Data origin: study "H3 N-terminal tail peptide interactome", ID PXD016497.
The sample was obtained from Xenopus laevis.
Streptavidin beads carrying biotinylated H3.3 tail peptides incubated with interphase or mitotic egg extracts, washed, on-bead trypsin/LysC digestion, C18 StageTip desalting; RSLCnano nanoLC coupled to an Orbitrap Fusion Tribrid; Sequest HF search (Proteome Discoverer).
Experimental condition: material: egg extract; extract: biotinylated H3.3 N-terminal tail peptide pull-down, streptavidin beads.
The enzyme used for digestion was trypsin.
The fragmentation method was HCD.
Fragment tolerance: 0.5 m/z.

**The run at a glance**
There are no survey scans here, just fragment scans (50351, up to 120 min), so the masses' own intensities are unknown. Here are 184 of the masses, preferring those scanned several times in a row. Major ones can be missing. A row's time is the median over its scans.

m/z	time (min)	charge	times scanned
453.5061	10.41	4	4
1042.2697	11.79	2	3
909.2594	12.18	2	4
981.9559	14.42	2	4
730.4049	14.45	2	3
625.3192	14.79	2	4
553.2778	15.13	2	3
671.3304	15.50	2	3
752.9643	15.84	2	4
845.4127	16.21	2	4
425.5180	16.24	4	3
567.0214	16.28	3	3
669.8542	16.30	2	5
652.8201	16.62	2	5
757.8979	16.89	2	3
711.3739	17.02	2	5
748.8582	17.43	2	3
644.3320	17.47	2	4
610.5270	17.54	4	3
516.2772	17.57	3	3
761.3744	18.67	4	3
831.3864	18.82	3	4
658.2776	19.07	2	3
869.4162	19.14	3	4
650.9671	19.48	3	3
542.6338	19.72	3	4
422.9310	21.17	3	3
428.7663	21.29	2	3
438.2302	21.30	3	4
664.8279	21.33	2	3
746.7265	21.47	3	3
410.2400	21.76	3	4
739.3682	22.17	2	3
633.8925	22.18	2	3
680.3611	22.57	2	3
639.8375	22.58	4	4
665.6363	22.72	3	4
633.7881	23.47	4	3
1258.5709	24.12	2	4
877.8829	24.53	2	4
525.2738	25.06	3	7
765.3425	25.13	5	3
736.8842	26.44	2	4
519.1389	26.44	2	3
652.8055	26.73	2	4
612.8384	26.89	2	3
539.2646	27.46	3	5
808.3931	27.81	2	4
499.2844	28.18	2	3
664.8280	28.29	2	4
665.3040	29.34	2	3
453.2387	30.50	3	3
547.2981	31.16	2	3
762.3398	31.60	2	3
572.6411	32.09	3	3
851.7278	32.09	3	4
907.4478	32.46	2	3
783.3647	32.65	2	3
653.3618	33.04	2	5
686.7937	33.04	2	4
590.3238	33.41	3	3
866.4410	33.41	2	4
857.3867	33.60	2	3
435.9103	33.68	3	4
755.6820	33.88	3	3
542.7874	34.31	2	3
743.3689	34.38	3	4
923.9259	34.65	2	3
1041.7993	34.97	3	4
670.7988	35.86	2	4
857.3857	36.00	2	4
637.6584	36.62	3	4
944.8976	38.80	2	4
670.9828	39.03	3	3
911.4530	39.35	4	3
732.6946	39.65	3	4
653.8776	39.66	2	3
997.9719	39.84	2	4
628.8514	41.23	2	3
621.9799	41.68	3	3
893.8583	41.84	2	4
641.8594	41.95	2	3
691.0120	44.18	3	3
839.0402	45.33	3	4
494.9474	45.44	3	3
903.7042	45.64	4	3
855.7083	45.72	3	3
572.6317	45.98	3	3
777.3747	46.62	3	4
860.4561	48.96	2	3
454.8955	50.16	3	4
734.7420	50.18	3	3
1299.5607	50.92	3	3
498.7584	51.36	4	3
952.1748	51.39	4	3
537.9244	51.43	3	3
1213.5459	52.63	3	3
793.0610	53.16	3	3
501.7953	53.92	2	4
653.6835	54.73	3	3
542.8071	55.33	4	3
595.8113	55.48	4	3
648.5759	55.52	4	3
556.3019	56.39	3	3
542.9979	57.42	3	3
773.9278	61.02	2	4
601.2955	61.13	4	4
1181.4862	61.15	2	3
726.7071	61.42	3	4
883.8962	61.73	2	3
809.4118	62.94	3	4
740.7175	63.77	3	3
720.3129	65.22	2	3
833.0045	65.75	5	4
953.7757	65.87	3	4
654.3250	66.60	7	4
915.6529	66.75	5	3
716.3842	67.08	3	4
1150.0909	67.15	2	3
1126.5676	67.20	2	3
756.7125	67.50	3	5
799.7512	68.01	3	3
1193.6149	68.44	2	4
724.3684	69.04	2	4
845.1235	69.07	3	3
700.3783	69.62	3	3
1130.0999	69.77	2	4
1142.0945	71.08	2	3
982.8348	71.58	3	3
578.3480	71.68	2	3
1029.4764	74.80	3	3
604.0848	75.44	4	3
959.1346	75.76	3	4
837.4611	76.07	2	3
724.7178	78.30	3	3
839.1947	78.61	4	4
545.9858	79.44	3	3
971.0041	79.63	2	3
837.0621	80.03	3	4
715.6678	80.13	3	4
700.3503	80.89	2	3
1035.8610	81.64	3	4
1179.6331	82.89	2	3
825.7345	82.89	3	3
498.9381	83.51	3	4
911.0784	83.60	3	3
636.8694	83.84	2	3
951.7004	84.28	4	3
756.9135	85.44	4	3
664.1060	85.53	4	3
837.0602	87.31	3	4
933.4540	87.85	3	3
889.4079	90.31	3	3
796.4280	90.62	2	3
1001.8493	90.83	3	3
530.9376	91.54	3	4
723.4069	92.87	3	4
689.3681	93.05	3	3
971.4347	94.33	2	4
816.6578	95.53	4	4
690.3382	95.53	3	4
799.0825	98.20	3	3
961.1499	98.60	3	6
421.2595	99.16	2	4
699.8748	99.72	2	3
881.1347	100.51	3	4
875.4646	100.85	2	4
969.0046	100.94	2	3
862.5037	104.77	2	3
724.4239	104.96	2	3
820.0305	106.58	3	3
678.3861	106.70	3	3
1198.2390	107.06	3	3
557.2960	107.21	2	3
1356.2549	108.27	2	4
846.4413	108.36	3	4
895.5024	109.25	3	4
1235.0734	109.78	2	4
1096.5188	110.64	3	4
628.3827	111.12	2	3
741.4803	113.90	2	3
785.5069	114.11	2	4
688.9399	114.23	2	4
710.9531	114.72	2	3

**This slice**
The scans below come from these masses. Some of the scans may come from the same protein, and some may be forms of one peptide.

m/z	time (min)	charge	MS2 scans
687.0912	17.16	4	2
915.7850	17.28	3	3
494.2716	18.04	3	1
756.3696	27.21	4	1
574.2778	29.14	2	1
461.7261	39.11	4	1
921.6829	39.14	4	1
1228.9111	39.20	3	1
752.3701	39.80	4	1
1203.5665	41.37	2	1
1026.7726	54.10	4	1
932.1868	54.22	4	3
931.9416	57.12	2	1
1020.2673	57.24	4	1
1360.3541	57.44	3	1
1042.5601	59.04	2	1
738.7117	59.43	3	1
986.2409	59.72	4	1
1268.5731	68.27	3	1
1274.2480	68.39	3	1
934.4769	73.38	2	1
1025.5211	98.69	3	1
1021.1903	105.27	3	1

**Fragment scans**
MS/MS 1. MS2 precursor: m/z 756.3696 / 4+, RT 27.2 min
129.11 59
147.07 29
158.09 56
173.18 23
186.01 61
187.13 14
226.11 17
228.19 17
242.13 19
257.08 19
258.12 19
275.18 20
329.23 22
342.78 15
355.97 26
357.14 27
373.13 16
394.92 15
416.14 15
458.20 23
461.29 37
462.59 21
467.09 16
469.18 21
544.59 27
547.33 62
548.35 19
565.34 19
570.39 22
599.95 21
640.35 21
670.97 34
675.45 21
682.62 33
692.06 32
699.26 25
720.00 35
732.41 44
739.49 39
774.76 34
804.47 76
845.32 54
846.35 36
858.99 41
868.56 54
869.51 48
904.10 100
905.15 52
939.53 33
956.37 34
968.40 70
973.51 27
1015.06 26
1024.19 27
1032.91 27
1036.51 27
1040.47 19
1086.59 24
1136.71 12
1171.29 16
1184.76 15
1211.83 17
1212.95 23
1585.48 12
Interpretation: NASTINSGSQQQAQSM[+15.9949]SSIIKPGDDWKK
Confidence: 99%
Alternatives: none found
Matched peaks:
| m/z | ion |
|---|---|
| 129.11 | y1-H2O |
| 147.07 | y1 |
| 158.09 | a2 |
| 186.01 | b2 |
| 257.08 | y2-H2O |
| 275.18 | y2 |
| 355.97 | b4-H2O |
| 357.14 | b4-NH3 |
| 373.13 | b8^2 |
| 461.29 | y3 |
| 469.18 | b5-H2O |
| 699.26 | b14-H2O^2 |
| 804.47 | y14^2 |
| 845.32 | y7 |
| 846.35 | y7 13C |
| 868.56 | y15^2 |
| 904.10 | y16^2 |
| 968.40 | y17^2 |
| 973.51 | y8 |
| 1086.59 | y9 |
| 1211.83 | y22^2 |

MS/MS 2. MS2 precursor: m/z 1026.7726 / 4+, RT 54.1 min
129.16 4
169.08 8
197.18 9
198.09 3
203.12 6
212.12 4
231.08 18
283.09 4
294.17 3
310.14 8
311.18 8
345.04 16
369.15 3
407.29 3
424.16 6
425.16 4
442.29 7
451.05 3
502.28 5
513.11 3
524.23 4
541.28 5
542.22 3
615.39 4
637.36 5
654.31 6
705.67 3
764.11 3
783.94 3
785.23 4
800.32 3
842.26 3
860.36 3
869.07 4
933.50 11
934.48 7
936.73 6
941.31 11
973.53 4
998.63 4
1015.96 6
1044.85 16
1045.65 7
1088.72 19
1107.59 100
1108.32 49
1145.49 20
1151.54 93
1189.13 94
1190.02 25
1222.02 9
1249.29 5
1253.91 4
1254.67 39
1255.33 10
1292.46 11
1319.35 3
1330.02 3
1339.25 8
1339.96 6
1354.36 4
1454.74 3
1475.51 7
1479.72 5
Interpretation: TENPVLMGMSSQNGQLRGPLKPNAGPGGGGTQTQQINQLK
Confidence: 90%
Alternatives: none found
Matched peaks:
| m/z | ion |
|---|---|
| 129.16 | y1-H2O |
| 203.12 | a2 |
| 231.08 | b2 |
| 345.04 | b3 |
| 424.16 | b4-H2O |
| 442.29 | b4 |
| 502.28 | y4 |
| 524.23 | b5-NH3 |
| 541.28 | b5 |
| 615.39 | y5 |
| 637.36 | b6-NH3 |
| 654.31 | b6 |
| 764.11 | y15^2 |
| 785.23 | b7 |
| 842.26 | b8 |
| 933.50 | y19^2 |
| 973.53 | b9 |
| 1044.85 | y31^3 or b32^3 |
| 1088.72 | y32^3 |
| 1107.59 | y33^3 |
| 1222.02 | y36^3 |
| 1292.46 | y38^3 |

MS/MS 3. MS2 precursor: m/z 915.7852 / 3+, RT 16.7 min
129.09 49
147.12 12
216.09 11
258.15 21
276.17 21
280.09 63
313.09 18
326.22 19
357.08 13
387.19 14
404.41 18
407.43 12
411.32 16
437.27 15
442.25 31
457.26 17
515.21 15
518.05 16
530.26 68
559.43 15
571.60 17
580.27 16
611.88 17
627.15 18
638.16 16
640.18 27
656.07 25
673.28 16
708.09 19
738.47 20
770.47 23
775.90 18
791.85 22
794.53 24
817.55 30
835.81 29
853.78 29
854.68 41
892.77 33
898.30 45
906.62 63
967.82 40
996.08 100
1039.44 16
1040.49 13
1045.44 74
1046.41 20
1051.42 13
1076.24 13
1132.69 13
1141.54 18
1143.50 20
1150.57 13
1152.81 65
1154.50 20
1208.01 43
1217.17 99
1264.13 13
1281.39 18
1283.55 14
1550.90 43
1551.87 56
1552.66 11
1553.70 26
Interpretation: ALKETLVGGSSGFSKEN[+0.9840]GSTSSSSAVEK
Confidence: 85%
Alternatives: none found
Matched peaks:
| m/z | ion |
|---|---|
| 129.09 | y1-H2O |
| 147.12 | y1 |
| 258.15 | y2-H2O |
| 276.17 | y2 |
| 313.09 | b3 |
| 442.25 | b4 |
| 515.21 | y5-H2O or a5 |
| 738.47 | b7-NH3 or b23^3 |
| 794.53 | y8 or b8-H2O |
| 853.78 | b17^2 |
| 967.82 | y20^2 |
| 996.08 | y21^2 |
| 1039.44 | y11 |
| 1040.49 | y11 13C |
| 1045.44 | y22^2 |
| 1141.54 | b24-H2O^2 |
| 1143.50 | y24-H2O^2 |
| 1150.57 | b24^2 |
| 1152.81 | y24^2 |
| 1154.50 | y12 |
| 1217.17 | y25^2 |
| 1281.39 | y26^2 |
| 1283.55 | y13 |

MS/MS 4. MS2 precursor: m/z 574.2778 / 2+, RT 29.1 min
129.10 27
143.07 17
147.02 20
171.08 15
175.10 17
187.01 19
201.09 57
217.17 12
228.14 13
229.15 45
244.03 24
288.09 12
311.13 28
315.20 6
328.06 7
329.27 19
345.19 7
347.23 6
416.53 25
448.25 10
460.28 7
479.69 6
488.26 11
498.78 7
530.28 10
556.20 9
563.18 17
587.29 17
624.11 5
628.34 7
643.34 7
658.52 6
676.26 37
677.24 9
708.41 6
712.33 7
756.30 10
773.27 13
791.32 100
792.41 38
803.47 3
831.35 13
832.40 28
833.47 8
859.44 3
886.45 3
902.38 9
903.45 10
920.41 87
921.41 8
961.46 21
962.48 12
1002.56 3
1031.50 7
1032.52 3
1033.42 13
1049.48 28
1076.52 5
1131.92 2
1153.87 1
Interpretation: ADGIDIDTEAK
Confidence: 99%
Alternatives: none found
Matched peaks:
| m/z | ion |
|---|---|
| 129.10 | y1-H2O |
| 147.02 | y1 |
| 187.01 | b2 |
| 201.09 | y2-NH3 |
| 244.03 | b3 |
| 347.23 | y3 |
| 448.25 | y4 |
| 563.18 | y5 |
| 676.26 | y6 |
| 677.24 | y6 13C |
| 773.27 | y7-H2O or a8 |
| 791.32 | y7 |
| 792.41 | y7 13C |
| 886.45 | y8-H2O |
| 902.38 | a9 |
| 961.46 | y9 |
| 962.48 | y9 13C |
| 1076.52 | y10 |

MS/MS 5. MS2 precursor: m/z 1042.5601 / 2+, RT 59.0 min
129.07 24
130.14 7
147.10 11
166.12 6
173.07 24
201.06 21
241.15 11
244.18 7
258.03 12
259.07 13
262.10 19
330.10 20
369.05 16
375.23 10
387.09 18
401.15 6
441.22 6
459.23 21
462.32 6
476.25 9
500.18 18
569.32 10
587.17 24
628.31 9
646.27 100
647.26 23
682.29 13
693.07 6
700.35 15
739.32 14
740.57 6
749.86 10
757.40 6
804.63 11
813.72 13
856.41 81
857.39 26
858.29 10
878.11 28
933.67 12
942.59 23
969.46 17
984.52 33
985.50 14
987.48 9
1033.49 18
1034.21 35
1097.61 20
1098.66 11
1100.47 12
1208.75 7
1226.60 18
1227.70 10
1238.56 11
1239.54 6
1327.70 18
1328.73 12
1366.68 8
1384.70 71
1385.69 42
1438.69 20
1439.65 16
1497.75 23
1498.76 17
Interpretation: SIEEQLGTEIKPIPSSIDK
Confidence: 99%
Alternatives: none found
Matched peaks:
| m/z | ion |
|---|---|
| 129.07 | y1-H2O |
| 147.10 | y1 |
| 173.07 | a2 |
| 201.06 | b2 |
| 244.18 | y2-H2O |
| 262.10 | y2 |
| 330.10 | b3 |
| 375.23 | y3 |
| 441.22 | b4-H2O |
| 459.23 | b4 |
| 462.32 | y4 |
| 569.32 | b5-H2O |
| 587.17 | b5 |
| 628.31 | y6-H2O |
| 646.27 | y6 |
| 647.26 | y6 13C |
| 682.29 | b6-H2O |
| 693.07 | y13^2 |
| 700.35 | b6 |
| 739.32 | b7-H2O |
| 740.57 | y14-H2O^2 |
| 749.86 | y14^2 |
| 757.40 | b7 |
| 856.41 | y8 |
| 857.39 | y8 13C |
| 878.11 | y16^2 |
| 942.59 | y17^2 |
| 969.46 | b9-H2O or b18^2 |
| 984.52 | y9 |
| 985.50 | y9 13C |
| 987.48 | b9 |
| 1033.49 | prec-H2O^2 |
| 1097.61 | y10 |
| 1098.66 | y10 13C |
| 1100.47 | b10 |
| 1208.75 | y11-H2O |
| 1226.60 | y11 |
| 1227.70 | y11 13C |
| 1327.70 | y12 |
| 1328.73 | y12 13C |
| 1366.68 | y13-H2O |
| 1384.70 | y13 |
| 1385.69 | y13 13C |
| 1438.69 | b13 |
| 1439.65 | b13 13C |
| 1497.75 | y14 |
| 1498.76 | y14 13C |

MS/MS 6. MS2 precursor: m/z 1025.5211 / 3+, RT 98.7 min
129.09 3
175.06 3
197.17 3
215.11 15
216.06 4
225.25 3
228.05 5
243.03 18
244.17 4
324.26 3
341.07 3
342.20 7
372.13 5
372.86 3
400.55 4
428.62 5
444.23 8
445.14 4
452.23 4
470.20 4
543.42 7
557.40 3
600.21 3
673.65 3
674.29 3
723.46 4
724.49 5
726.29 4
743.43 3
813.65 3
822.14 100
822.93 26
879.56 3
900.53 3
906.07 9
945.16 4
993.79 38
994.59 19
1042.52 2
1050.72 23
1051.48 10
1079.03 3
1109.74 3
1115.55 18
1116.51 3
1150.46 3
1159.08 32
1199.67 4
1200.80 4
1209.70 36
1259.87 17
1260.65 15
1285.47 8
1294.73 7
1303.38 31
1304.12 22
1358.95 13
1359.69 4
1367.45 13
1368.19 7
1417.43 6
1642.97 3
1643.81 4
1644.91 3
Interpretation: ELVQSTTSENPMDPVTFIQTLPSDLRR
Confidence: 99%
Alternatives: none found
Matched peaks:
| m/z | ion |
|---|---|
| 175.06 | y1 |
| 215.11 | a2 |
| 243.03 | b2 |
| 342.20 | b3 |
| 372.13 | y6^2 |
| 444.23 | y3 |
| 452.23 | b4-H2O |
| 470.20 | b4 |
| 543.42 | y9^2 |
| 557.40 | b5 |
| 726.29 | y6-NH3 |
| 743.43 | y6 |
| 822.14 | y14^2 |
| 879.56 | y15^2 |
| 906.07 | y24-H2O^3 or y24-NH3^3 |
| 993.79 | y17^2 |
| 1050.72 | y18^2 or b19-H2O^2 |
| 1115.55 | y19^2 |
| 1159.08 | y20^2 |
| 1259.87 | y22^2 |
| 1303.38 | y23^2 |
| 1358.95 | y24-NH3^2 |
| 1367.45 | y24^2 |
| 1642.97 | y14 |

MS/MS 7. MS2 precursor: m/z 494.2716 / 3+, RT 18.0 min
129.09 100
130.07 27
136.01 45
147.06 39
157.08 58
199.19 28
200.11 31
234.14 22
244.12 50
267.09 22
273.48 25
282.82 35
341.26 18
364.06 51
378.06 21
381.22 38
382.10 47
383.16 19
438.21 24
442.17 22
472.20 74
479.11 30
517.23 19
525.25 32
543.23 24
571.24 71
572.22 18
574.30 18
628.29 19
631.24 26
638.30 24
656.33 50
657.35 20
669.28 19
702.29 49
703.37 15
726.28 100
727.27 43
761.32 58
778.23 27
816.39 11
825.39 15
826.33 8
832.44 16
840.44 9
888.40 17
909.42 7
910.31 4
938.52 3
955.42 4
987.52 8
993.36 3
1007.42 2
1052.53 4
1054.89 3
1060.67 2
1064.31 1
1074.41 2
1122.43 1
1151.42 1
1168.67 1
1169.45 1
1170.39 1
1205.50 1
Relative to scan 3, the neutral mass is about 1264.54 Da lighter. Recurring here: that scan's b4 and y1. Moved by the same mass, divided by the ion's charge: that scan's y21^2 to 364.06 (y8^2 here).
Interpretation: ALKETLVGGSSGFSK
Confidence: 99%
Alternatives: none found
Matched peaks:
| m/z | ion |
|---|---|
| 129.09 | y1-H2O |
| 147.06 | y1 |
| 157.08 | a2 or b3^2 |
| 234.14 | y2 |
| 364.06 | y8^2 |
| 378.06 | b7^2 |
| 381.22 | y3 |
| 438.21 | y4 |
| 442.17 | b4 |
| 479.11 | b10^2 |
| 525.25 | y5 |
| 543.23 | b5 |
| 638.30 | b6-H2O |
| 656.33 | b6 |
| 657.35 | b6 13C |
| 669.28 | y7 |
| 726.28 | y8 |
| 727.27 | y8 13C |
| 825.39 | y9 |
| 826.33 | y9 13C |

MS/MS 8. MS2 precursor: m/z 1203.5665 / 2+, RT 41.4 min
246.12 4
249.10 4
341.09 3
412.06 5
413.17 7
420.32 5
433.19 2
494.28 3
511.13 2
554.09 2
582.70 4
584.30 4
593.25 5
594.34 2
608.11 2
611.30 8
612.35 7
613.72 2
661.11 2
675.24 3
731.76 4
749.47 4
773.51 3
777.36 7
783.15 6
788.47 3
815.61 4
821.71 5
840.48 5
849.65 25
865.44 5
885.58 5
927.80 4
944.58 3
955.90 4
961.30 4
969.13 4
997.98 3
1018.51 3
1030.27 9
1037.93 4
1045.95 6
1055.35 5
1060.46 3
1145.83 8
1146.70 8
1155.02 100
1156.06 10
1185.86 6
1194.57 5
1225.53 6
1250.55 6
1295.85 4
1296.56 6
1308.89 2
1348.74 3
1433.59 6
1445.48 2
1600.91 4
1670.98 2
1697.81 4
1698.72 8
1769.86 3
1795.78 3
Interpretation: TFYKAPS[+79.9663]VHGGYGGQGISVSSAR
Confidence: 95%
Alternatives: none found
Matched peaks:
| m/z | ion |
|---|---|
| 246.12 | y2 |
| 249.10 | b2 |
| 412.06 | b3 |
| 420.32 | y4 |
| 593.25 | b5-H2O |
| 611.30 | b5 |
| 777.36 | b7-H3PO4 |
| 849.65 | y18-H3PO4^2 or y17^2 |
| 961.30 | y10 |
| 997.98 | y20^2 |
| 1018.51 | y11 |
| 1030.27 | y21-H3PO4^2 |
| 1155.02 | prec-H3PO4^2 |
| 1194.57 | prec-H2O^2 |
| 1225.53 | b11 |
| 1445.48 | b13 |
| 1600.91 | y17-H3PO4 |
| 1697.81 | y18-H3PO4 |
| 1698.72 | y17 |
| 1795.78 | y18 |

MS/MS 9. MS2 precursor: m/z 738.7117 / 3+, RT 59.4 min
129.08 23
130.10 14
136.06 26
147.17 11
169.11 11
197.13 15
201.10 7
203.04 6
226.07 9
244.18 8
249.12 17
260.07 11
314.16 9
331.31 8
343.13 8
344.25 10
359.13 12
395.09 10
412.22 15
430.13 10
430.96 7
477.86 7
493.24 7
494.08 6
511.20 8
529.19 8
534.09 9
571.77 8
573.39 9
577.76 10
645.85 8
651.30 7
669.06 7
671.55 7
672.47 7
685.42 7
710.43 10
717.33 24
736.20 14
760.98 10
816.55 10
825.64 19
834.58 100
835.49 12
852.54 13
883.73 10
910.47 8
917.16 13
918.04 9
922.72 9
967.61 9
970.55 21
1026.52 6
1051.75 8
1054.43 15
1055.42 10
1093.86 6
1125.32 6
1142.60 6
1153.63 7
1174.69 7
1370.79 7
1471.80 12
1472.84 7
Interpretation: SGDSTVPVTNCVSDISHLVRK
Confidence: 99%
Alternatives: none found
Matched peaks:
| m/z | ion |
|---|---|
| 129.08 | y1-H2O |
| 147.17 | y1 |
| 260.07 | b3 |
| 430.13 | b5-H2O |
| 529.19 | b6-H2O |
| 571.77 | b12-H2O^2 |
| 577.76 | y10^2 |
| 736.20 | y13^2 |
| 825.64 | y15-H2O^2 |
| 834.58 | y15^2 |
| 852.54 | y7 |
| 967.61 | y8 |
| 1142.60 | b12-H2O |
| 1153.63 | y10 |
| 1370.79 | y12 |
| 1471.80 | y13 |
| 1472.84 | y13 13C |

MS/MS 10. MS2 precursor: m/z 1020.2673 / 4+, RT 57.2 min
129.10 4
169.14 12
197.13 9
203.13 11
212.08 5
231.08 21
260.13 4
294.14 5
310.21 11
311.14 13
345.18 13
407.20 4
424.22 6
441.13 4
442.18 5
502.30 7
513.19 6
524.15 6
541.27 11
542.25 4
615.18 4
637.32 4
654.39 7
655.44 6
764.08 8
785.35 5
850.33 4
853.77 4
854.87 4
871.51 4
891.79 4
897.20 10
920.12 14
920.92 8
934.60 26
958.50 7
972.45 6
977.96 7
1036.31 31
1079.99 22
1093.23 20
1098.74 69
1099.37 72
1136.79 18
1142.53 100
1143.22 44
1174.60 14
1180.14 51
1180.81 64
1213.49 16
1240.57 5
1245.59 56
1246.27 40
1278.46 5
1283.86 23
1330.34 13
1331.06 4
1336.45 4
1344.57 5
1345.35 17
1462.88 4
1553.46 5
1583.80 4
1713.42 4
Interpretation: TENPVLMGMSSQN[+0.9840]GQLRGPLKPSAGPGGGGTQTQQINQLK
Confidence: 60%
Alternatives: TENPVLMGMSSQNGQ[+0.9840]LRGPLKPSAGPGGGGTQTQQINQLK [10%]; TENPVLMGMSSQ[+0.9840]NGQLRGPLKPSAGPGGGGTQTQQINQLK [5%]
Matched peaks (best match):
| m/z | ion |
|---|---|
| 129.10 | y1-H2O |
| 203.13 | a2 |
| 231.08 | b2 |
| 260.13 | y2 |
| 345.18 | b3 |
| 424.22 | b4-H2O |
| 442.18 | b4 |
| 502.30 | y4 |
| 513.19 | a5 |
| 524.15 | b5-NH3 |
| 541.27 | b5 |
| 542.25 | b5 13C |
| 637.32 | b6-NH3 |
| 654.39 | b6 |
| 764.08 | y15^2 |
| 785.35 | b7 |
| 871.51 | y7 |
| 920.12 | y19^2 |
| 972.45 | y8 |
| 977.96 | y29^3 |
| 1036.31 | b32^3 or y31^3 |
| 1079.99 | y32^3 or y22-H2O^2 |
| 1098.74 | y33^3 |
| 1142.53 | y34^3 |
| 1180.14 | y35^3 |
| 1240.57 | y11-H2O |
| 1245.59 | y37^3 |
| 1553.46 | y31^2 |
| 1583.80 | y16 |

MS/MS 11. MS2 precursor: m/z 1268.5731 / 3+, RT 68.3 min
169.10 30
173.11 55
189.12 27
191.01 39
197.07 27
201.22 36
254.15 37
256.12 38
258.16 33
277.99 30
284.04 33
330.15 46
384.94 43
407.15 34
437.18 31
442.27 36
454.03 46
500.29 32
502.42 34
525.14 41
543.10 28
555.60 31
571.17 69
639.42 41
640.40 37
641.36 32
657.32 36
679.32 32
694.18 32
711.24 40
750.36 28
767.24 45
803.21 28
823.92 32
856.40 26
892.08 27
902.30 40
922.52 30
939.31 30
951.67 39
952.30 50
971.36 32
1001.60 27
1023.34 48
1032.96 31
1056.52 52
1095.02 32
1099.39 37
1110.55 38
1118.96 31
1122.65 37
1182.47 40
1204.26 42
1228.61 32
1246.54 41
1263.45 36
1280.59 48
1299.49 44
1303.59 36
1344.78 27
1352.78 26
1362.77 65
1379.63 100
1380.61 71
Interpretation: QEPVANGAGNGDAVVPTNEEAEKAEEASMETATVESTA
Confidence: 90%
Alternatives: none found
Matched peaks:
| m/z | ion |
|---|---|
| 191.01 | y2 |
| 258.16 | b2 |
| 277.99 | y3 |
| 407.15 | y4 |
| 454.03 | b4 |
| 525.14 | b5 |
| 639.42 | b6 |
| 750.36 | b8-NH3 |
| 767.24 | b8 |
| 1110.55 | b12 |
| 1280.59 | b14 |
| 1379.63 | b15 |
| 1380.61 | b15 13C |

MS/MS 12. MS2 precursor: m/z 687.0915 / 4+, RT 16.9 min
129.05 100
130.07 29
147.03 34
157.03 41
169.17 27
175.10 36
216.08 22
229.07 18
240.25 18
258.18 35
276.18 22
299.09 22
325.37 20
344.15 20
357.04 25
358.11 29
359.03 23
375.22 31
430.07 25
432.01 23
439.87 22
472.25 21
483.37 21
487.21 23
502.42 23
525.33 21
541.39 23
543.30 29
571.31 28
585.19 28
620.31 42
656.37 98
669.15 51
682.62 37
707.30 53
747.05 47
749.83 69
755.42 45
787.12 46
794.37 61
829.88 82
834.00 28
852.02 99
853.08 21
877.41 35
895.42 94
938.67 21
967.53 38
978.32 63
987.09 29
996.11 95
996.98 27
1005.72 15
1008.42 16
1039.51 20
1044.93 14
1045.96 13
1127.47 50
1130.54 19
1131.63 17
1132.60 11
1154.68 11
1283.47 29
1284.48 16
Same neutral mass as scan 3, in a different charge state and at about the same time. Recurring here: that scan's y1, y2, y11, y13, y20^2 and y21^2.
Interpretation: ALKETLVGGSSGFSKEN[+0.9840]GSTSSSSAVEK
Confidence: 95%
Alternatives: none found
Matched peaks:
| m/z | ion |
|---|---|
| 129.05 | y1-H2O |
| 147.03 | y1 |
| 157.03 | a2 or b3^2 |
| 276.18 | y2 |
| 358.11 | y3-NH3 |
| 375.22 | y3 |
| 525.33 | b5-H2O |
| 543.30 | b5 |
| 620.31 | y6 |
| 656.37 | b6 |
| 682.62 | prec-H2O^4 |
| 707.30 | y7 |
| 749.83 | y15^2 |
| 755.42 | b7 |
| 794.37 | y8 |
| 852.02 | y17^2 |
| 877.41 | y9-H2O |
| 895.42 | y9 |
| 967.53 | y20^2 |
| 987.09 | y21-H2O^2 |
| 996.11 | y21^2 |
| 1039.51 | y11 |
| 1283.47 | y13 |
| 1284.48 | y13 13C |

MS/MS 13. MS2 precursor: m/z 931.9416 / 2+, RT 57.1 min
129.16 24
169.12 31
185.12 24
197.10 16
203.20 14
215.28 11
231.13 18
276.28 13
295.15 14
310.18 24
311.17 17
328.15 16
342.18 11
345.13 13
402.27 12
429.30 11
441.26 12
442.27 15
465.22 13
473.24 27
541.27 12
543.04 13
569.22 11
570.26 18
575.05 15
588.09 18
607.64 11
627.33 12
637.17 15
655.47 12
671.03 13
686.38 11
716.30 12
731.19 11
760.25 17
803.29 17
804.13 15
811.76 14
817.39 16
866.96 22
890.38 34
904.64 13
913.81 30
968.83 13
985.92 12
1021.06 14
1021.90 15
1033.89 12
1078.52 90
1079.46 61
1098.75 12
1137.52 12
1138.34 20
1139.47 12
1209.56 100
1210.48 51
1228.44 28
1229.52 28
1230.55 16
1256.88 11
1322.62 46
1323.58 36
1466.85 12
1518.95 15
Against scan 2, this peptide measures about 2241.19 Da lighter. The peaks in common include that scan's b2, b3, b4 and b5.
Interpretation: TENPVLMGMSSQN[+0.9840]GQLR
Confidence: 90%
Alternatives: TENPVLMGMSSQ[+0.9840]NGQLR [10%]
Matched peaks (best match):
| m/z | ion |
|---|---|
| 203.20 | a2 |
| 231.13 | b2 |
| 328.15 | b3-NH3 |
| 345.13 | b3 |
| 442.27 | b4 |
| 473.24 | y4 |
| 541.27 | b5 |
| 570.26 | y5-H2O |
| 716.30 | y6 |
| 803.29 | y7 |
| 890.38 | y8 |
| 1078.52 | y10 |
| 1079.46 | y10 13C |
| 1209.56 | y11 |
| 1210.48 | y11 13C |
| 1322.62 | y12 |
| 1323.58 | y12 13C |

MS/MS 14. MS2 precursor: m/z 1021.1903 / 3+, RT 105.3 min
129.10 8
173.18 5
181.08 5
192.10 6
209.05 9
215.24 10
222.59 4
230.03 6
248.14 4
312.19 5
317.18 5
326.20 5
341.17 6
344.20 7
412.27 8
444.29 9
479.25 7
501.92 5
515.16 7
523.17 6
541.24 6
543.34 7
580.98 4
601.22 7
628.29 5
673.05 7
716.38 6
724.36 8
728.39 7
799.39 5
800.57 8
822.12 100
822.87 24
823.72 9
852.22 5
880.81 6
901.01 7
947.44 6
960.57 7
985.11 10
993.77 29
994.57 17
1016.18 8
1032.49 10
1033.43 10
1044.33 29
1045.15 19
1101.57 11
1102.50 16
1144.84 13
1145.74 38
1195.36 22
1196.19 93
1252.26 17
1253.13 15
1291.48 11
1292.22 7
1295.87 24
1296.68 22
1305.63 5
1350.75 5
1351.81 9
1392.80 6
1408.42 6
Interpretation: ELTQSITSDTPMDPVTFIQTLPSDLRR
Confidence: 99%
Alternatives: none found
Matched peaks:
| m/z | ion |
|---|---|
| 215.24 | a2 |
| 222.59 | y3^2 |
| 326.20 | b3-H2O |
| 344.20 | b3 |
| 444.29 | y3 |
| 543.34 | y9^2 |
| 628.29 | y5-H2O |
| 724.36 | y12^2 |
| 799.39 | b15-H2O^2 |
| 822.12 | y14^2 |
| 947.44 | a9 |
| 993.77 | y17^2 |
| 1044.33 | y18^2 or b19-H2O^2 |
| 1101.57 | y19^2 |
| 1144.84 | y20^2 |
| 1195.36 | y21^2 |
| 1252.26 | y22^2 or b23^2 |
| 1295.87 | y23^2 |
| 1350.75 | y24-H2O^2 |

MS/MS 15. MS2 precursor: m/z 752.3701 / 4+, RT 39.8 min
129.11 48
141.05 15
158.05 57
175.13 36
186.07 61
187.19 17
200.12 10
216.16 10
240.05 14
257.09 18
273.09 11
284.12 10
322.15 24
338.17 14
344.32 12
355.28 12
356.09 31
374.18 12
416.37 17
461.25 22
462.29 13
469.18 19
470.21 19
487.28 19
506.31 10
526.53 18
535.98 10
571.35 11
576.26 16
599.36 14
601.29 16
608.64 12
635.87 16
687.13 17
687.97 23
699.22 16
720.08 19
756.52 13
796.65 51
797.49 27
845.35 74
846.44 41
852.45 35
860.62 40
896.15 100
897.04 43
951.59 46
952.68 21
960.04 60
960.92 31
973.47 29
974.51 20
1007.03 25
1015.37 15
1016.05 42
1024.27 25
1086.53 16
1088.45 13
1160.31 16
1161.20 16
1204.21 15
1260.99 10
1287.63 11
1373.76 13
Relative to scan 1, the neutral mass is about 16.00 Da lighter. Recurring here: that scan's b2, y3, y7, y8 and y9. Moved by the same mass, divided by the ion's charge: that scan's y14^2 to 796.65, y15^2 to 860.62, y16^2 to 896.15, y17^2 to 960.04.
Interpretation: NASTINSGSQQQAQSMSSIIKPGDDWKK
Confidence: 99%
Alternatives: none found
Matched peaks:
| m/z | ion |
|---|---|
| 129.11 | y1-H2O |
| 158.05 | a2 |
| 186.07 | b2 |
| 257.09 | y2-H2O |
| 273.09 | b3 |
| 356.09 | b4-H2O |
| 374.18 | b4 |
| 461.25 | y3 |
| 469.18 | b5-H2O |
| 487.28 | b5 or y8^2 |
| 576.26 | y4 |
| 601.29 | b6 |
| 796.65 | y14^2 |
| 845.35 | y7 |
| 846.44 | y7 13C |
| 860.62 | y15^2 |
| 896.15 | y16^2 |
| 960.04 | y17^2 |
| 973.47 | y8 |
| 974.51 | y8 13C |
| 1024.27 | y18^2 |
| 1086.53 | y9 |
| 1088.45 | b11 |
| 1160.31 | y21^2 |
| 1260.99 | y23^2 |
| 1287.63 | b13 |
| 1373.76 | y12 |

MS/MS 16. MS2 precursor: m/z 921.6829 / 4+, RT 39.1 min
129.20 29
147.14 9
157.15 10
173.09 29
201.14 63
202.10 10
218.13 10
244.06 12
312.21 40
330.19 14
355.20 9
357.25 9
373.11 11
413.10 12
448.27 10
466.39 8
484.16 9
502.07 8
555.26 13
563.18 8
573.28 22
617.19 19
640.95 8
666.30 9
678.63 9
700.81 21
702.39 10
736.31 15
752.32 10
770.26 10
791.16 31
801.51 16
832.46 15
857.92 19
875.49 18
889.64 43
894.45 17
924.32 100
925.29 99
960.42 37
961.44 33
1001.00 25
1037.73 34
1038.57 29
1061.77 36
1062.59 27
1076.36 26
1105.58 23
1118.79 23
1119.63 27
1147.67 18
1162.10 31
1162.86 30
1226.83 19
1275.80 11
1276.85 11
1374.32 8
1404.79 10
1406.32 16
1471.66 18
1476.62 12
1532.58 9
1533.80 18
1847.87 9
Compared with scan 4, the neutral mass is about 2536.16 Da heavier. Shared peaks include that scan's y1, y4, y5, y7 and y10.
Interpretation: AEETAALSTEKTEDTSTAPSTSAEKADGIDIDTEAK
Confidence: 99%
Alternatives: none found
Matched peaks:
| m/z | ion |
|---|---|
| 129.20 | y1-H2O |
| 147.14 | y1 |
| 173.09 | a2 |
| 201.14 | b2 |
| 218.13 | y2 |
| 312.21 | b3-H2O |
| 330.19 | b3 or y3-NH3 |
| 413.10 | b4-H2O |
| 448.27 | y4 |
| 484.16 | b5-H2O |
| 502.07 | b5 |
| 555.26 | b6-H2O |
| 563.18 | y5 |
| 573.28 | b6 |
| 791.16 | y7 |
| 832.46 | y16^2 |
| 894.45 | y26^3 |
| 924.32 | y18^2 |
| 960.42 | y19^2 |
| 1037.73 | y30^3 |
| 1061.77 | b21^2 or y31^3 |
| 1076.36 | y10 |
| 1147.67 | y11 |
| 1162.10 | y23^2 or y34^3 |
| 1226.83 | y24^2 |
| 1275.80 | y12 |
| 1276.85 | y12 13C |
| 1404.79 | y13 |
| 1476.62 | b14 |
| 1847.87 | y18 |

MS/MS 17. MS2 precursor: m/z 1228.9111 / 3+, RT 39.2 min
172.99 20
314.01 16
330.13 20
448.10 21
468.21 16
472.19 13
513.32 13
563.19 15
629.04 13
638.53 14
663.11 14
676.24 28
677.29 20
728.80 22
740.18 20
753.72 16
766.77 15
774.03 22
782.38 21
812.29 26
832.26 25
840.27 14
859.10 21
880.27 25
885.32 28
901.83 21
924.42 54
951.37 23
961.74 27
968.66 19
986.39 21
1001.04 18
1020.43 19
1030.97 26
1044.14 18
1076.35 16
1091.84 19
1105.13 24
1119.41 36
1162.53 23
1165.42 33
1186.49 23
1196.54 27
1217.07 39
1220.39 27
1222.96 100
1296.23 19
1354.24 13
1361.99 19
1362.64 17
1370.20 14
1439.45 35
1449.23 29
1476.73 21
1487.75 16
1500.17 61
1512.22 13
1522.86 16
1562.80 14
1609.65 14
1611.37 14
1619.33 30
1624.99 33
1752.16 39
Interpretation: AEETAALSTEKTEDTSTAPSTSAEKADGIDIDTEAK isolated at M+1
Confidence: 90%
Alternatives: none found
Matched peaks:
| m/z | ion |
|---|---|
| 172.99 | a2 |
| 330.13 | b3 |
| 448.10 | y4 |
| 563.19 | y5 |
| 638.53 | y12^2 |
| 676.24 | y6 |
| 924.42 | y18^2 |
| 1076.35 | y10 |
| 1222.96 | prec-H2O^3 |
| 1361.99 | b27^2 |
| 1476.73 | b14 |
| 1500.17 | y29^2 |
| 1562.80 | y15 |

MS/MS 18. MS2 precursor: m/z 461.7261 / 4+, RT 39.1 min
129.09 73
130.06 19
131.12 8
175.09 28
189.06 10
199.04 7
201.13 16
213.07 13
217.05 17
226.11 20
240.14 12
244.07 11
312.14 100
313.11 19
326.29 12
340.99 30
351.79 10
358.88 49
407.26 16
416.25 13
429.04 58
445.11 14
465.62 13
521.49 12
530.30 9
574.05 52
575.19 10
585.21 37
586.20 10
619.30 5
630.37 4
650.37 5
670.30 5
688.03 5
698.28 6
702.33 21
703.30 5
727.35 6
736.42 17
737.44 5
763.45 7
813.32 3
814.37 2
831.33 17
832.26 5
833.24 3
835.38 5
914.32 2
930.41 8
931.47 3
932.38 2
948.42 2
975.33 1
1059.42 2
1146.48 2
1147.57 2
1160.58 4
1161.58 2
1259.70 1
Interpretation: [+42.0106]-SDKPDLSEVEKFDHR
Confidence: 99%
Alternatives: none found
Matched peaks:
| m/z | ion |
|---|---|
| 175.09 | y1 |
| 217.05 | a2 |
| 312.14 | y2 |
| 351.79 | y5^2 |
| 416.25 | y6^2 |
| 465.62 | y7^2 |
| 530.30 | y8^2 |
| 574.05 | y9^2 or y4 |
| 585.21 | b5 |
| 586.20 | b5 13C |
| 630.37 | y10^2 |
| 670.30 | a6 |
| 688.03 | y11^2 |
| 698.28 | b6 |
| 702.33 | y5 |
| 703.30 | y5 13C |
| 727.35 | y12-H2O^2 |
| 736.42 | y12^2 |
| 813.32 | y6-H2O |
| 831.33 | y6 |
| 832.26 | y6 13C |
| 835.38 | b14^2 |
| 914.32 | b8 |
| 930.41 | y7 |
| 931.47 | y7 13C |
| 1059.42 | y8 |
| 1146.48 | y9 |
| 1147.57 | y9 13C |
| 1259.70 | y10 |

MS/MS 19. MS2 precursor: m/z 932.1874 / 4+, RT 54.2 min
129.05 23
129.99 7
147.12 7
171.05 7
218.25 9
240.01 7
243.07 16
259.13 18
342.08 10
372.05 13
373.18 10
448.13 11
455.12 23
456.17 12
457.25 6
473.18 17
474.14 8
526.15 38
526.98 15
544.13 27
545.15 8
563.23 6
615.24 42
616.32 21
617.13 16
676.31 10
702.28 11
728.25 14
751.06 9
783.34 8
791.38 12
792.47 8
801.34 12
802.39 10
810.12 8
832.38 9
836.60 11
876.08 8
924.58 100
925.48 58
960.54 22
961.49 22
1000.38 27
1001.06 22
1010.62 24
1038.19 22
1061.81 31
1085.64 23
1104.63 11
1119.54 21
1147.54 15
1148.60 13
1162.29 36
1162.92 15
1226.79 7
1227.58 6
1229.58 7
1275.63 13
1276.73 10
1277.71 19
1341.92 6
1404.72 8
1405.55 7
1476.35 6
Against scan 16, this peptide measures about 42.02 Da heavier. The peaks in common include scan 16's y7, y11, y12, y13, y16^2, y18^2, y24^2 and y30^3. Moved by the same mass: scan 16's b2 to 243.07, b5 to 544.13, b6 to 615.24.
Interpretation: [+42.0106]-AEETAALSTEKTEDTSTAPSTSAEKADGIDIDTEAK
Confidence: 99%
Alternatives: none found
Matched peaks:
| m/z | ion |
|---|---|
| 129.05 | y1-H2O |
| 147.12 | y1 |
| 218.25 | y2 |
| 243.07 | b2 |
| 372.05 | b3 |
| 448.13 | y4 |
| 455.12 | b4-H2O |
| 473.18 | b4 |
| 526.15 | b5-H2O |
| 526.98 | b5-H2O 13C |
| 544.13 | b5 |
| 563.23 | y5 |
| 615.24 | b6 |
| 616.32 | b6 13C |
| 676.31 | y6 |
| 702.28 | b13^2 |
| 728.25 | b7 |
| 791.38 | y7 |
| 792.47 | y7 13C |
| 832.38 | y16^2 |
| 876.08 | y17^2 |
| 924.58 | y18^2 |
| 961.49 | y9 |
| 1000.38 | y29^3 |
| 1010.62 | y20^2 |
| 1038.19 | y30^3 |
| 1061.81 | y31^3 |
| 1104.63 | y22^2 |
| 1147.54 | y11 |
| 1148.60 | y11 13C |
| 1162.29 | y23^2 |
| 1226.79 | y24^2 |
| 1275.63 | y12 |
| 1276.73 | y12 13C |
| 1404.72 | y13 |

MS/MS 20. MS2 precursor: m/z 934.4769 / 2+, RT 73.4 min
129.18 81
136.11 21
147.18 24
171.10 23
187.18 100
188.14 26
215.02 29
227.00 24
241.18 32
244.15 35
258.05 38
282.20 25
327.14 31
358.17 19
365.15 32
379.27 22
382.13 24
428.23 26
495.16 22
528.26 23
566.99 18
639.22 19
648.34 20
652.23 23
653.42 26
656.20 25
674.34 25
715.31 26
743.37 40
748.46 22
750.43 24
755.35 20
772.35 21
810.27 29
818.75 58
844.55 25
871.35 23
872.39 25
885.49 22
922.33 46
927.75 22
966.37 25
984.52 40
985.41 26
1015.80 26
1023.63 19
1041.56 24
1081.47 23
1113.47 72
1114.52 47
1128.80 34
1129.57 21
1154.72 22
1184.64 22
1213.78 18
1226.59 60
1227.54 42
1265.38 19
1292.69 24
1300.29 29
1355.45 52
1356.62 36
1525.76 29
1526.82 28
Interpretation: TIQGLEIELQSQYSMK
Confidence: 99%
Alternatives: none found
Matched peaks:
| m/z | ion |
|---|---|
| 136.11 | imm. Y |
| 147.18 | y1 |
| 187.18 | a2 |
| 215.02 | b2 |
| 365.15 | y3 |
| 382.13 | b4-H2O |
| 528.26 | y4 |
| 639.22 | y5-NH3 |
| 656.20 | y5 |
| 743.37 | y6 |
| 755.35 | b7 |
| 871.35 | y7 |
| 984.52 | y8 |
| 985.41 | y8 13C |
| 1113.47 | y9 |
| 1114.52 | y9 13C |
| 1184.64 | a11 |
| 1226.59 | y10 |
| 1227.54 | y10 13C |
| 1355.45 | y11 |
| 1356.62 | y11 13C |
| 1525.76 | y13 |
| 1526.82 | y13 13C |

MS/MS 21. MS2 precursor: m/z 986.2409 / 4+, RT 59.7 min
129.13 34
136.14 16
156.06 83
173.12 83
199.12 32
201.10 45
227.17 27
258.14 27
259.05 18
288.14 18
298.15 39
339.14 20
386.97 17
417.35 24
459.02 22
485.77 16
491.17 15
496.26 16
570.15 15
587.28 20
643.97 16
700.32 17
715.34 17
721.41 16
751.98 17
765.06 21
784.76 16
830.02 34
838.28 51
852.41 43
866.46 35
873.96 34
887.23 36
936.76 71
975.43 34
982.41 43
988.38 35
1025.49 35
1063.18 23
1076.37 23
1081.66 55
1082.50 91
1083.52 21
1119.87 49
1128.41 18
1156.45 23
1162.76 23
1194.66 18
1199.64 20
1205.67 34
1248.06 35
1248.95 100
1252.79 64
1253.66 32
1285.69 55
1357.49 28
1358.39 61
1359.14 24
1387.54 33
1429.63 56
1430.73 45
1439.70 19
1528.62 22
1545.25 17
Compared with scan 5, this peptide measures about 1857.83 Da heavier. The peaks in common include scan 5's b2, b4, b5 and b6.
Interpretation: SIEEQLGTEIKPIPSSIDKNLYVAEYHSESGENKH
Confidence: 90%
Alternatives: none found
Matched peaks:
| m/z | ion |
|---|---|
| 136.14 | imm. Y |
| 156.06 | y1 |
| 173.12 | a2 |
| 201.10 | b2 |
| 459.02 | b4 |
| 570.15 | b5-NH3 |
| 587.28 | b5 |
| 700.32 | b6 |
| 887.23 | y8 |
| 1081.66 | y29^3 or b20-H2O^2 |
| 1248.06 | y33^3 |
| 1252.79 | y22^2 |
| 1285.69 | y34^3 |
| 1357.49 | y24^2 |
| 1387.54 | y12 |
| 1528.62 | b27^2 |

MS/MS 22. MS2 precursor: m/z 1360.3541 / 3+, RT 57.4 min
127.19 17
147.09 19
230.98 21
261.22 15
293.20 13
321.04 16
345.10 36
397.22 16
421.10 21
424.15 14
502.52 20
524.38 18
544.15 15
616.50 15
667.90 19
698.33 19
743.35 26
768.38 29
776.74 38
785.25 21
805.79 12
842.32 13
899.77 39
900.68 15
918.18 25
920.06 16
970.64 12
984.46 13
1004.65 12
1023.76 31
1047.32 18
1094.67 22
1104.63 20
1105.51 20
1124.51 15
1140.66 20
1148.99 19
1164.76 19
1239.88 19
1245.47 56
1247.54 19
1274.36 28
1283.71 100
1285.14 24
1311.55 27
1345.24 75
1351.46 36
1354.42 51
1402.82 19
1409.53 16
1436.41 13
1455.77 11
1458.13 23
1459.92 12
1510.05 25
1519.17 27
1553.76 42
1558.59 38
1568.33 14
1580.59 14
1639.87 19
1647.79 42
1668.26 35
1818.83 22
Interpretation: TENPVLMGMSSQNGQLRGPLKPSAGPGGGGTQTQ[+0.9840]QINQLK isolated at M+1
Confidence: 40%
Alternatives: TENPVLMGMSSQNGQLRGPLKPSAGPGGGGTQ[+0.9840]TQQINQLK isolated at M+1 [25%]; TENPVLMGMSSQN[+0.9840]GQLRGPLKPSAGPGGGGTQTQQINQLK isolated at M+1 [10%]; TENPVLMGMSSQNGQ[+0.9840]LRGPLKPSAGPGGGGTQTQQINQLK isolated at M+1 [5%]
Matched peaks (best match):
| m/z | ion |
|---|---|
| 147.09 | y1 |
| 230.98 | b2 |
| 345.10 | b3 |
| 424.15 | b4-H2O |
| 743.35 | y6 |
| 768.38 | b7-NH3 |
| 785.25 | b7 |
| 842.32 | b8 |
| 984.46 | y20^2 |
| 1245.47 | y37^3 |
| 1247.54 | b24^2 or a12 |
| 1283.71 | y38^3 |
| 1311.55 | b39^3 |
| 1345.24 | y27^2 |
| 1510.05 | y30^2 |
| 1553.76 | y31^2 or b32^2 |
| 1647.79 | y33^2 |
| 1668.26 | b34^2 |
| 1818.83 | y36^2 |

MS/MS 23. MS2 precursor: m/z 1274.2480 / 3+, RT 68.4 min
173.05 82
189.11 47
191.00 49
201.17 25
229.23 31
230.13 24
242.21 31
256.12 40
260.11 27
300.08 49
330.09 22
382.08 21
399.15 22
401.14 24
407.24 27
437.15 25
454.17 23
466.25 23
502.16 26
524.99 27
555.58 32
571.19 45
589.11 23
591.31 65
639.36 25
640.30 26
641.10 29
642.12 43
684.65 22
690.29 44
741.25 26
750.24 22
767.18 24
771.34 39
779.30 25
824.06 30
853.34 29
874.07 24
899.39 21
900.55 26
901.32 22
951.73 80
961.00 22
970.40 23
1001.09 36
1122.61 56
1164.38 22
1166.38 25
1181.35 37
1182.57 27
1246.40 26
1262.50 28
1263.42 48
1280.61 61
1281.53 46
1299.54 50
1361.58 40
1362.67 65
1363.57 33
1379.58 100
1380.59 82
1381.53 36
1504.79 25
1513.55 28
Interpretation: QEPVANGAGNGDAVVPTNEEAEKAEEASM[+15.9949]ETATVESTA isolated at M+1
Confidence: 80%
Alternatives: QEPVANGAGNGDAVVPTN[+0.9840]EEAEKAEEASM[+15.9949]ETATVESTA [5%]
Matched peaks (best match):
| m/z | ion |
|---|---|
| 191.00 | y2 |
| 260.11 | y3-H2O |
| 407.24 | y4 |
| 437.15 | b4-NH3 |
| 454.17 | b4 |
| 524.99 | b5 |
| 589.11 | y6-H2O |
| 639.36 | b6 |
| 750.24 | b8-NH3 |
| 767.18 | b8 |
| 779.30 | y8 |
| 900.55 | y17^2 |
| 1164.38 | b13-NH3 |
| 1181.35 | b13 |
| 1262.50 | b14-H2O |
| 1280.61 | b14 |
| 1281.53 | b14 13C |
| 1361.58 | b15-H2O |
| 1379.58 | b15 |
| 1380.59 | b15 13C |

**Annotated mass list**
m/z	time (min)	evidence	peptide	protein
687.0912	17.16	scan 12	ALKETLVGGSSGFSKEN[+0.9840]GSTSSSSAVEK	Histone-binding protein N1/N2 (P06180)
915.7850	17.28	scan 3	ALKETLVGGSSGFSKEN[+0.9840]GSTSSSSAVEK	Histone-binding protein N1/N2 (P06180)
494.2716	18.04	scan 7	ALKETLVGGSSGFSK	Histone-binding protein N1/N2 (P06180)
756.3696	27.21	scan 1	NASTINSGSQQQAQSM[+15.9949]SSIIKPGDDWKK	ddx6
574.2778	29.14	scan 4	ADGIDIDTEAK	Histone-binding protein N1/N2 (P06180)
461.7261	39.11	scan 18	[+42.0106]-SDKPDLSEVEKFDHR	Uncharacterized protein (A0A974H7I9)
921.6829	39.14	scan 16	AEETAALSTEKTEDTSTAPSTSAEKADGIDIDTEAK	Histone-binding protein N1/N2 (P06180)
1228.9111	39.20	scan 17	AEETAALSTEKTEDTSTAPSTSAEKADGIDIDTEAK isolated at M+1	Histone-binding protein N1/N2 (P06180)
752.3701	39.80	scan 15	NASTINSGSQQQAQSMSSIIKPGDDWKK	ddx6
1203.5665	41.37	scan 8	TFYKAPS[+79.9663]VHGGYGGQGISVSSAR	Keratin, type I cytoskeletal 19 (A0A974BS38) (or a close relative)
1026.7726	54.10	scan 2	TENPVLMGMSSQNGQLRGPLKPNAGPGGGGTQTQQINQLK	a variant or close relative of ddx6
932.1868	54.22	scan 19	[+42.0106]-AEETAALSTEKTEDTSTAPSTSAEKADGIDIDTEAK	Histone-binding protein N1/N2 (P06180)
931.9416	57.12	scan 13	TENPVLMGMSSQN[+0.9840]GQLR (site uncertain)	ddx6
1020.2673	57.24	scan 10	TENPVLMGMSSQN[+0.9840]GQLRGPLKPSAGPGGGGTQTQQINQLK (uncertain)	ddx6, if the peptide is right
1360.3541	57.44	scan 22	TENPVLMGMSSQNGQLRGPLKPSAGPGGGGTQTQ[+0.9840]QINQLK isolated at M+1 (only a guess)	ddx6, if the peptide is right
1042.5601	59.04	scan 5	SIEEQLGTEIKPIPSSIDK	ddx6
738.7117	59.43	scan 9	SGDSTVPVTNCVSDISHLVRK	Histone-binding protein N1/N2 (P06180)
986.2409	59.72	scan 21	SIEEQLGTEIKPIPSSIDKNLYVAEYHSESGENKH	a variant or close relative of ddx6
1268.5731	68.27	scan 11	QEPVANGAGNGDAVVPTNEEAEKAEEASMETATVESTA	Histone-binding protein N1/N2 (P06180)
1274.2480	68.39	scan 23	QEPVANGAGNGDAVVPTNEEAEKAEEASM[+15.9949]ETATVESTA isolated at M+1 (uncertain)	Histone-binding protein N1/N2 (P06180)
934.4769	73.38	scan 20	TIQGLEIELQSQYSMK	Keratin, type I cytoskeletal 19 (A0A974BS38) (or a close relative)
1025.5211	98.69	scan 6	ELVQSTTSENPMDPVTFIQTLPSDLRR	E3 ubiquitin-protein ligase HUWE1 (A0A8J1LIZ5)
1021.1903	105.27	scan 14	ELTQSITSDTPMDPVTFIQTLPSDLRR	a variant or close relative of E3 ubiquitin-protein ligase HUWE1 (A0A8J1LIZ5)

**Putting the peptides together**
- Scans 1, 2, 5, 13, 15 and 21: 5 peptides of ATP-dependent RNA helicase ddx6 (ddx6, P54824) or of its close relatives. Scans 10 and 22 may belong here too.
- Scans 3, 4, 7, 9, 11, 12, 16, 17, 19 and 23: 6 peptides of Histone-binding protein N1/N2 (P06180). These scans cover residues 2-37, 485-533 and 553-590 of its 590 residues.
- Scans 6 and 14: 2 peptides of E3 ubiquitin-protein ligase HUWE1 (LOC108704466, A0A8J1LIZ5) or of its close relatives.
- Scans 8 and 20: 2 peptides of Keratin, type I cytoskeletal 19 (XELAEV_18045881mg, A0A974BS38). These scans cover residues 27-49 and 346-361 of its 434 residues.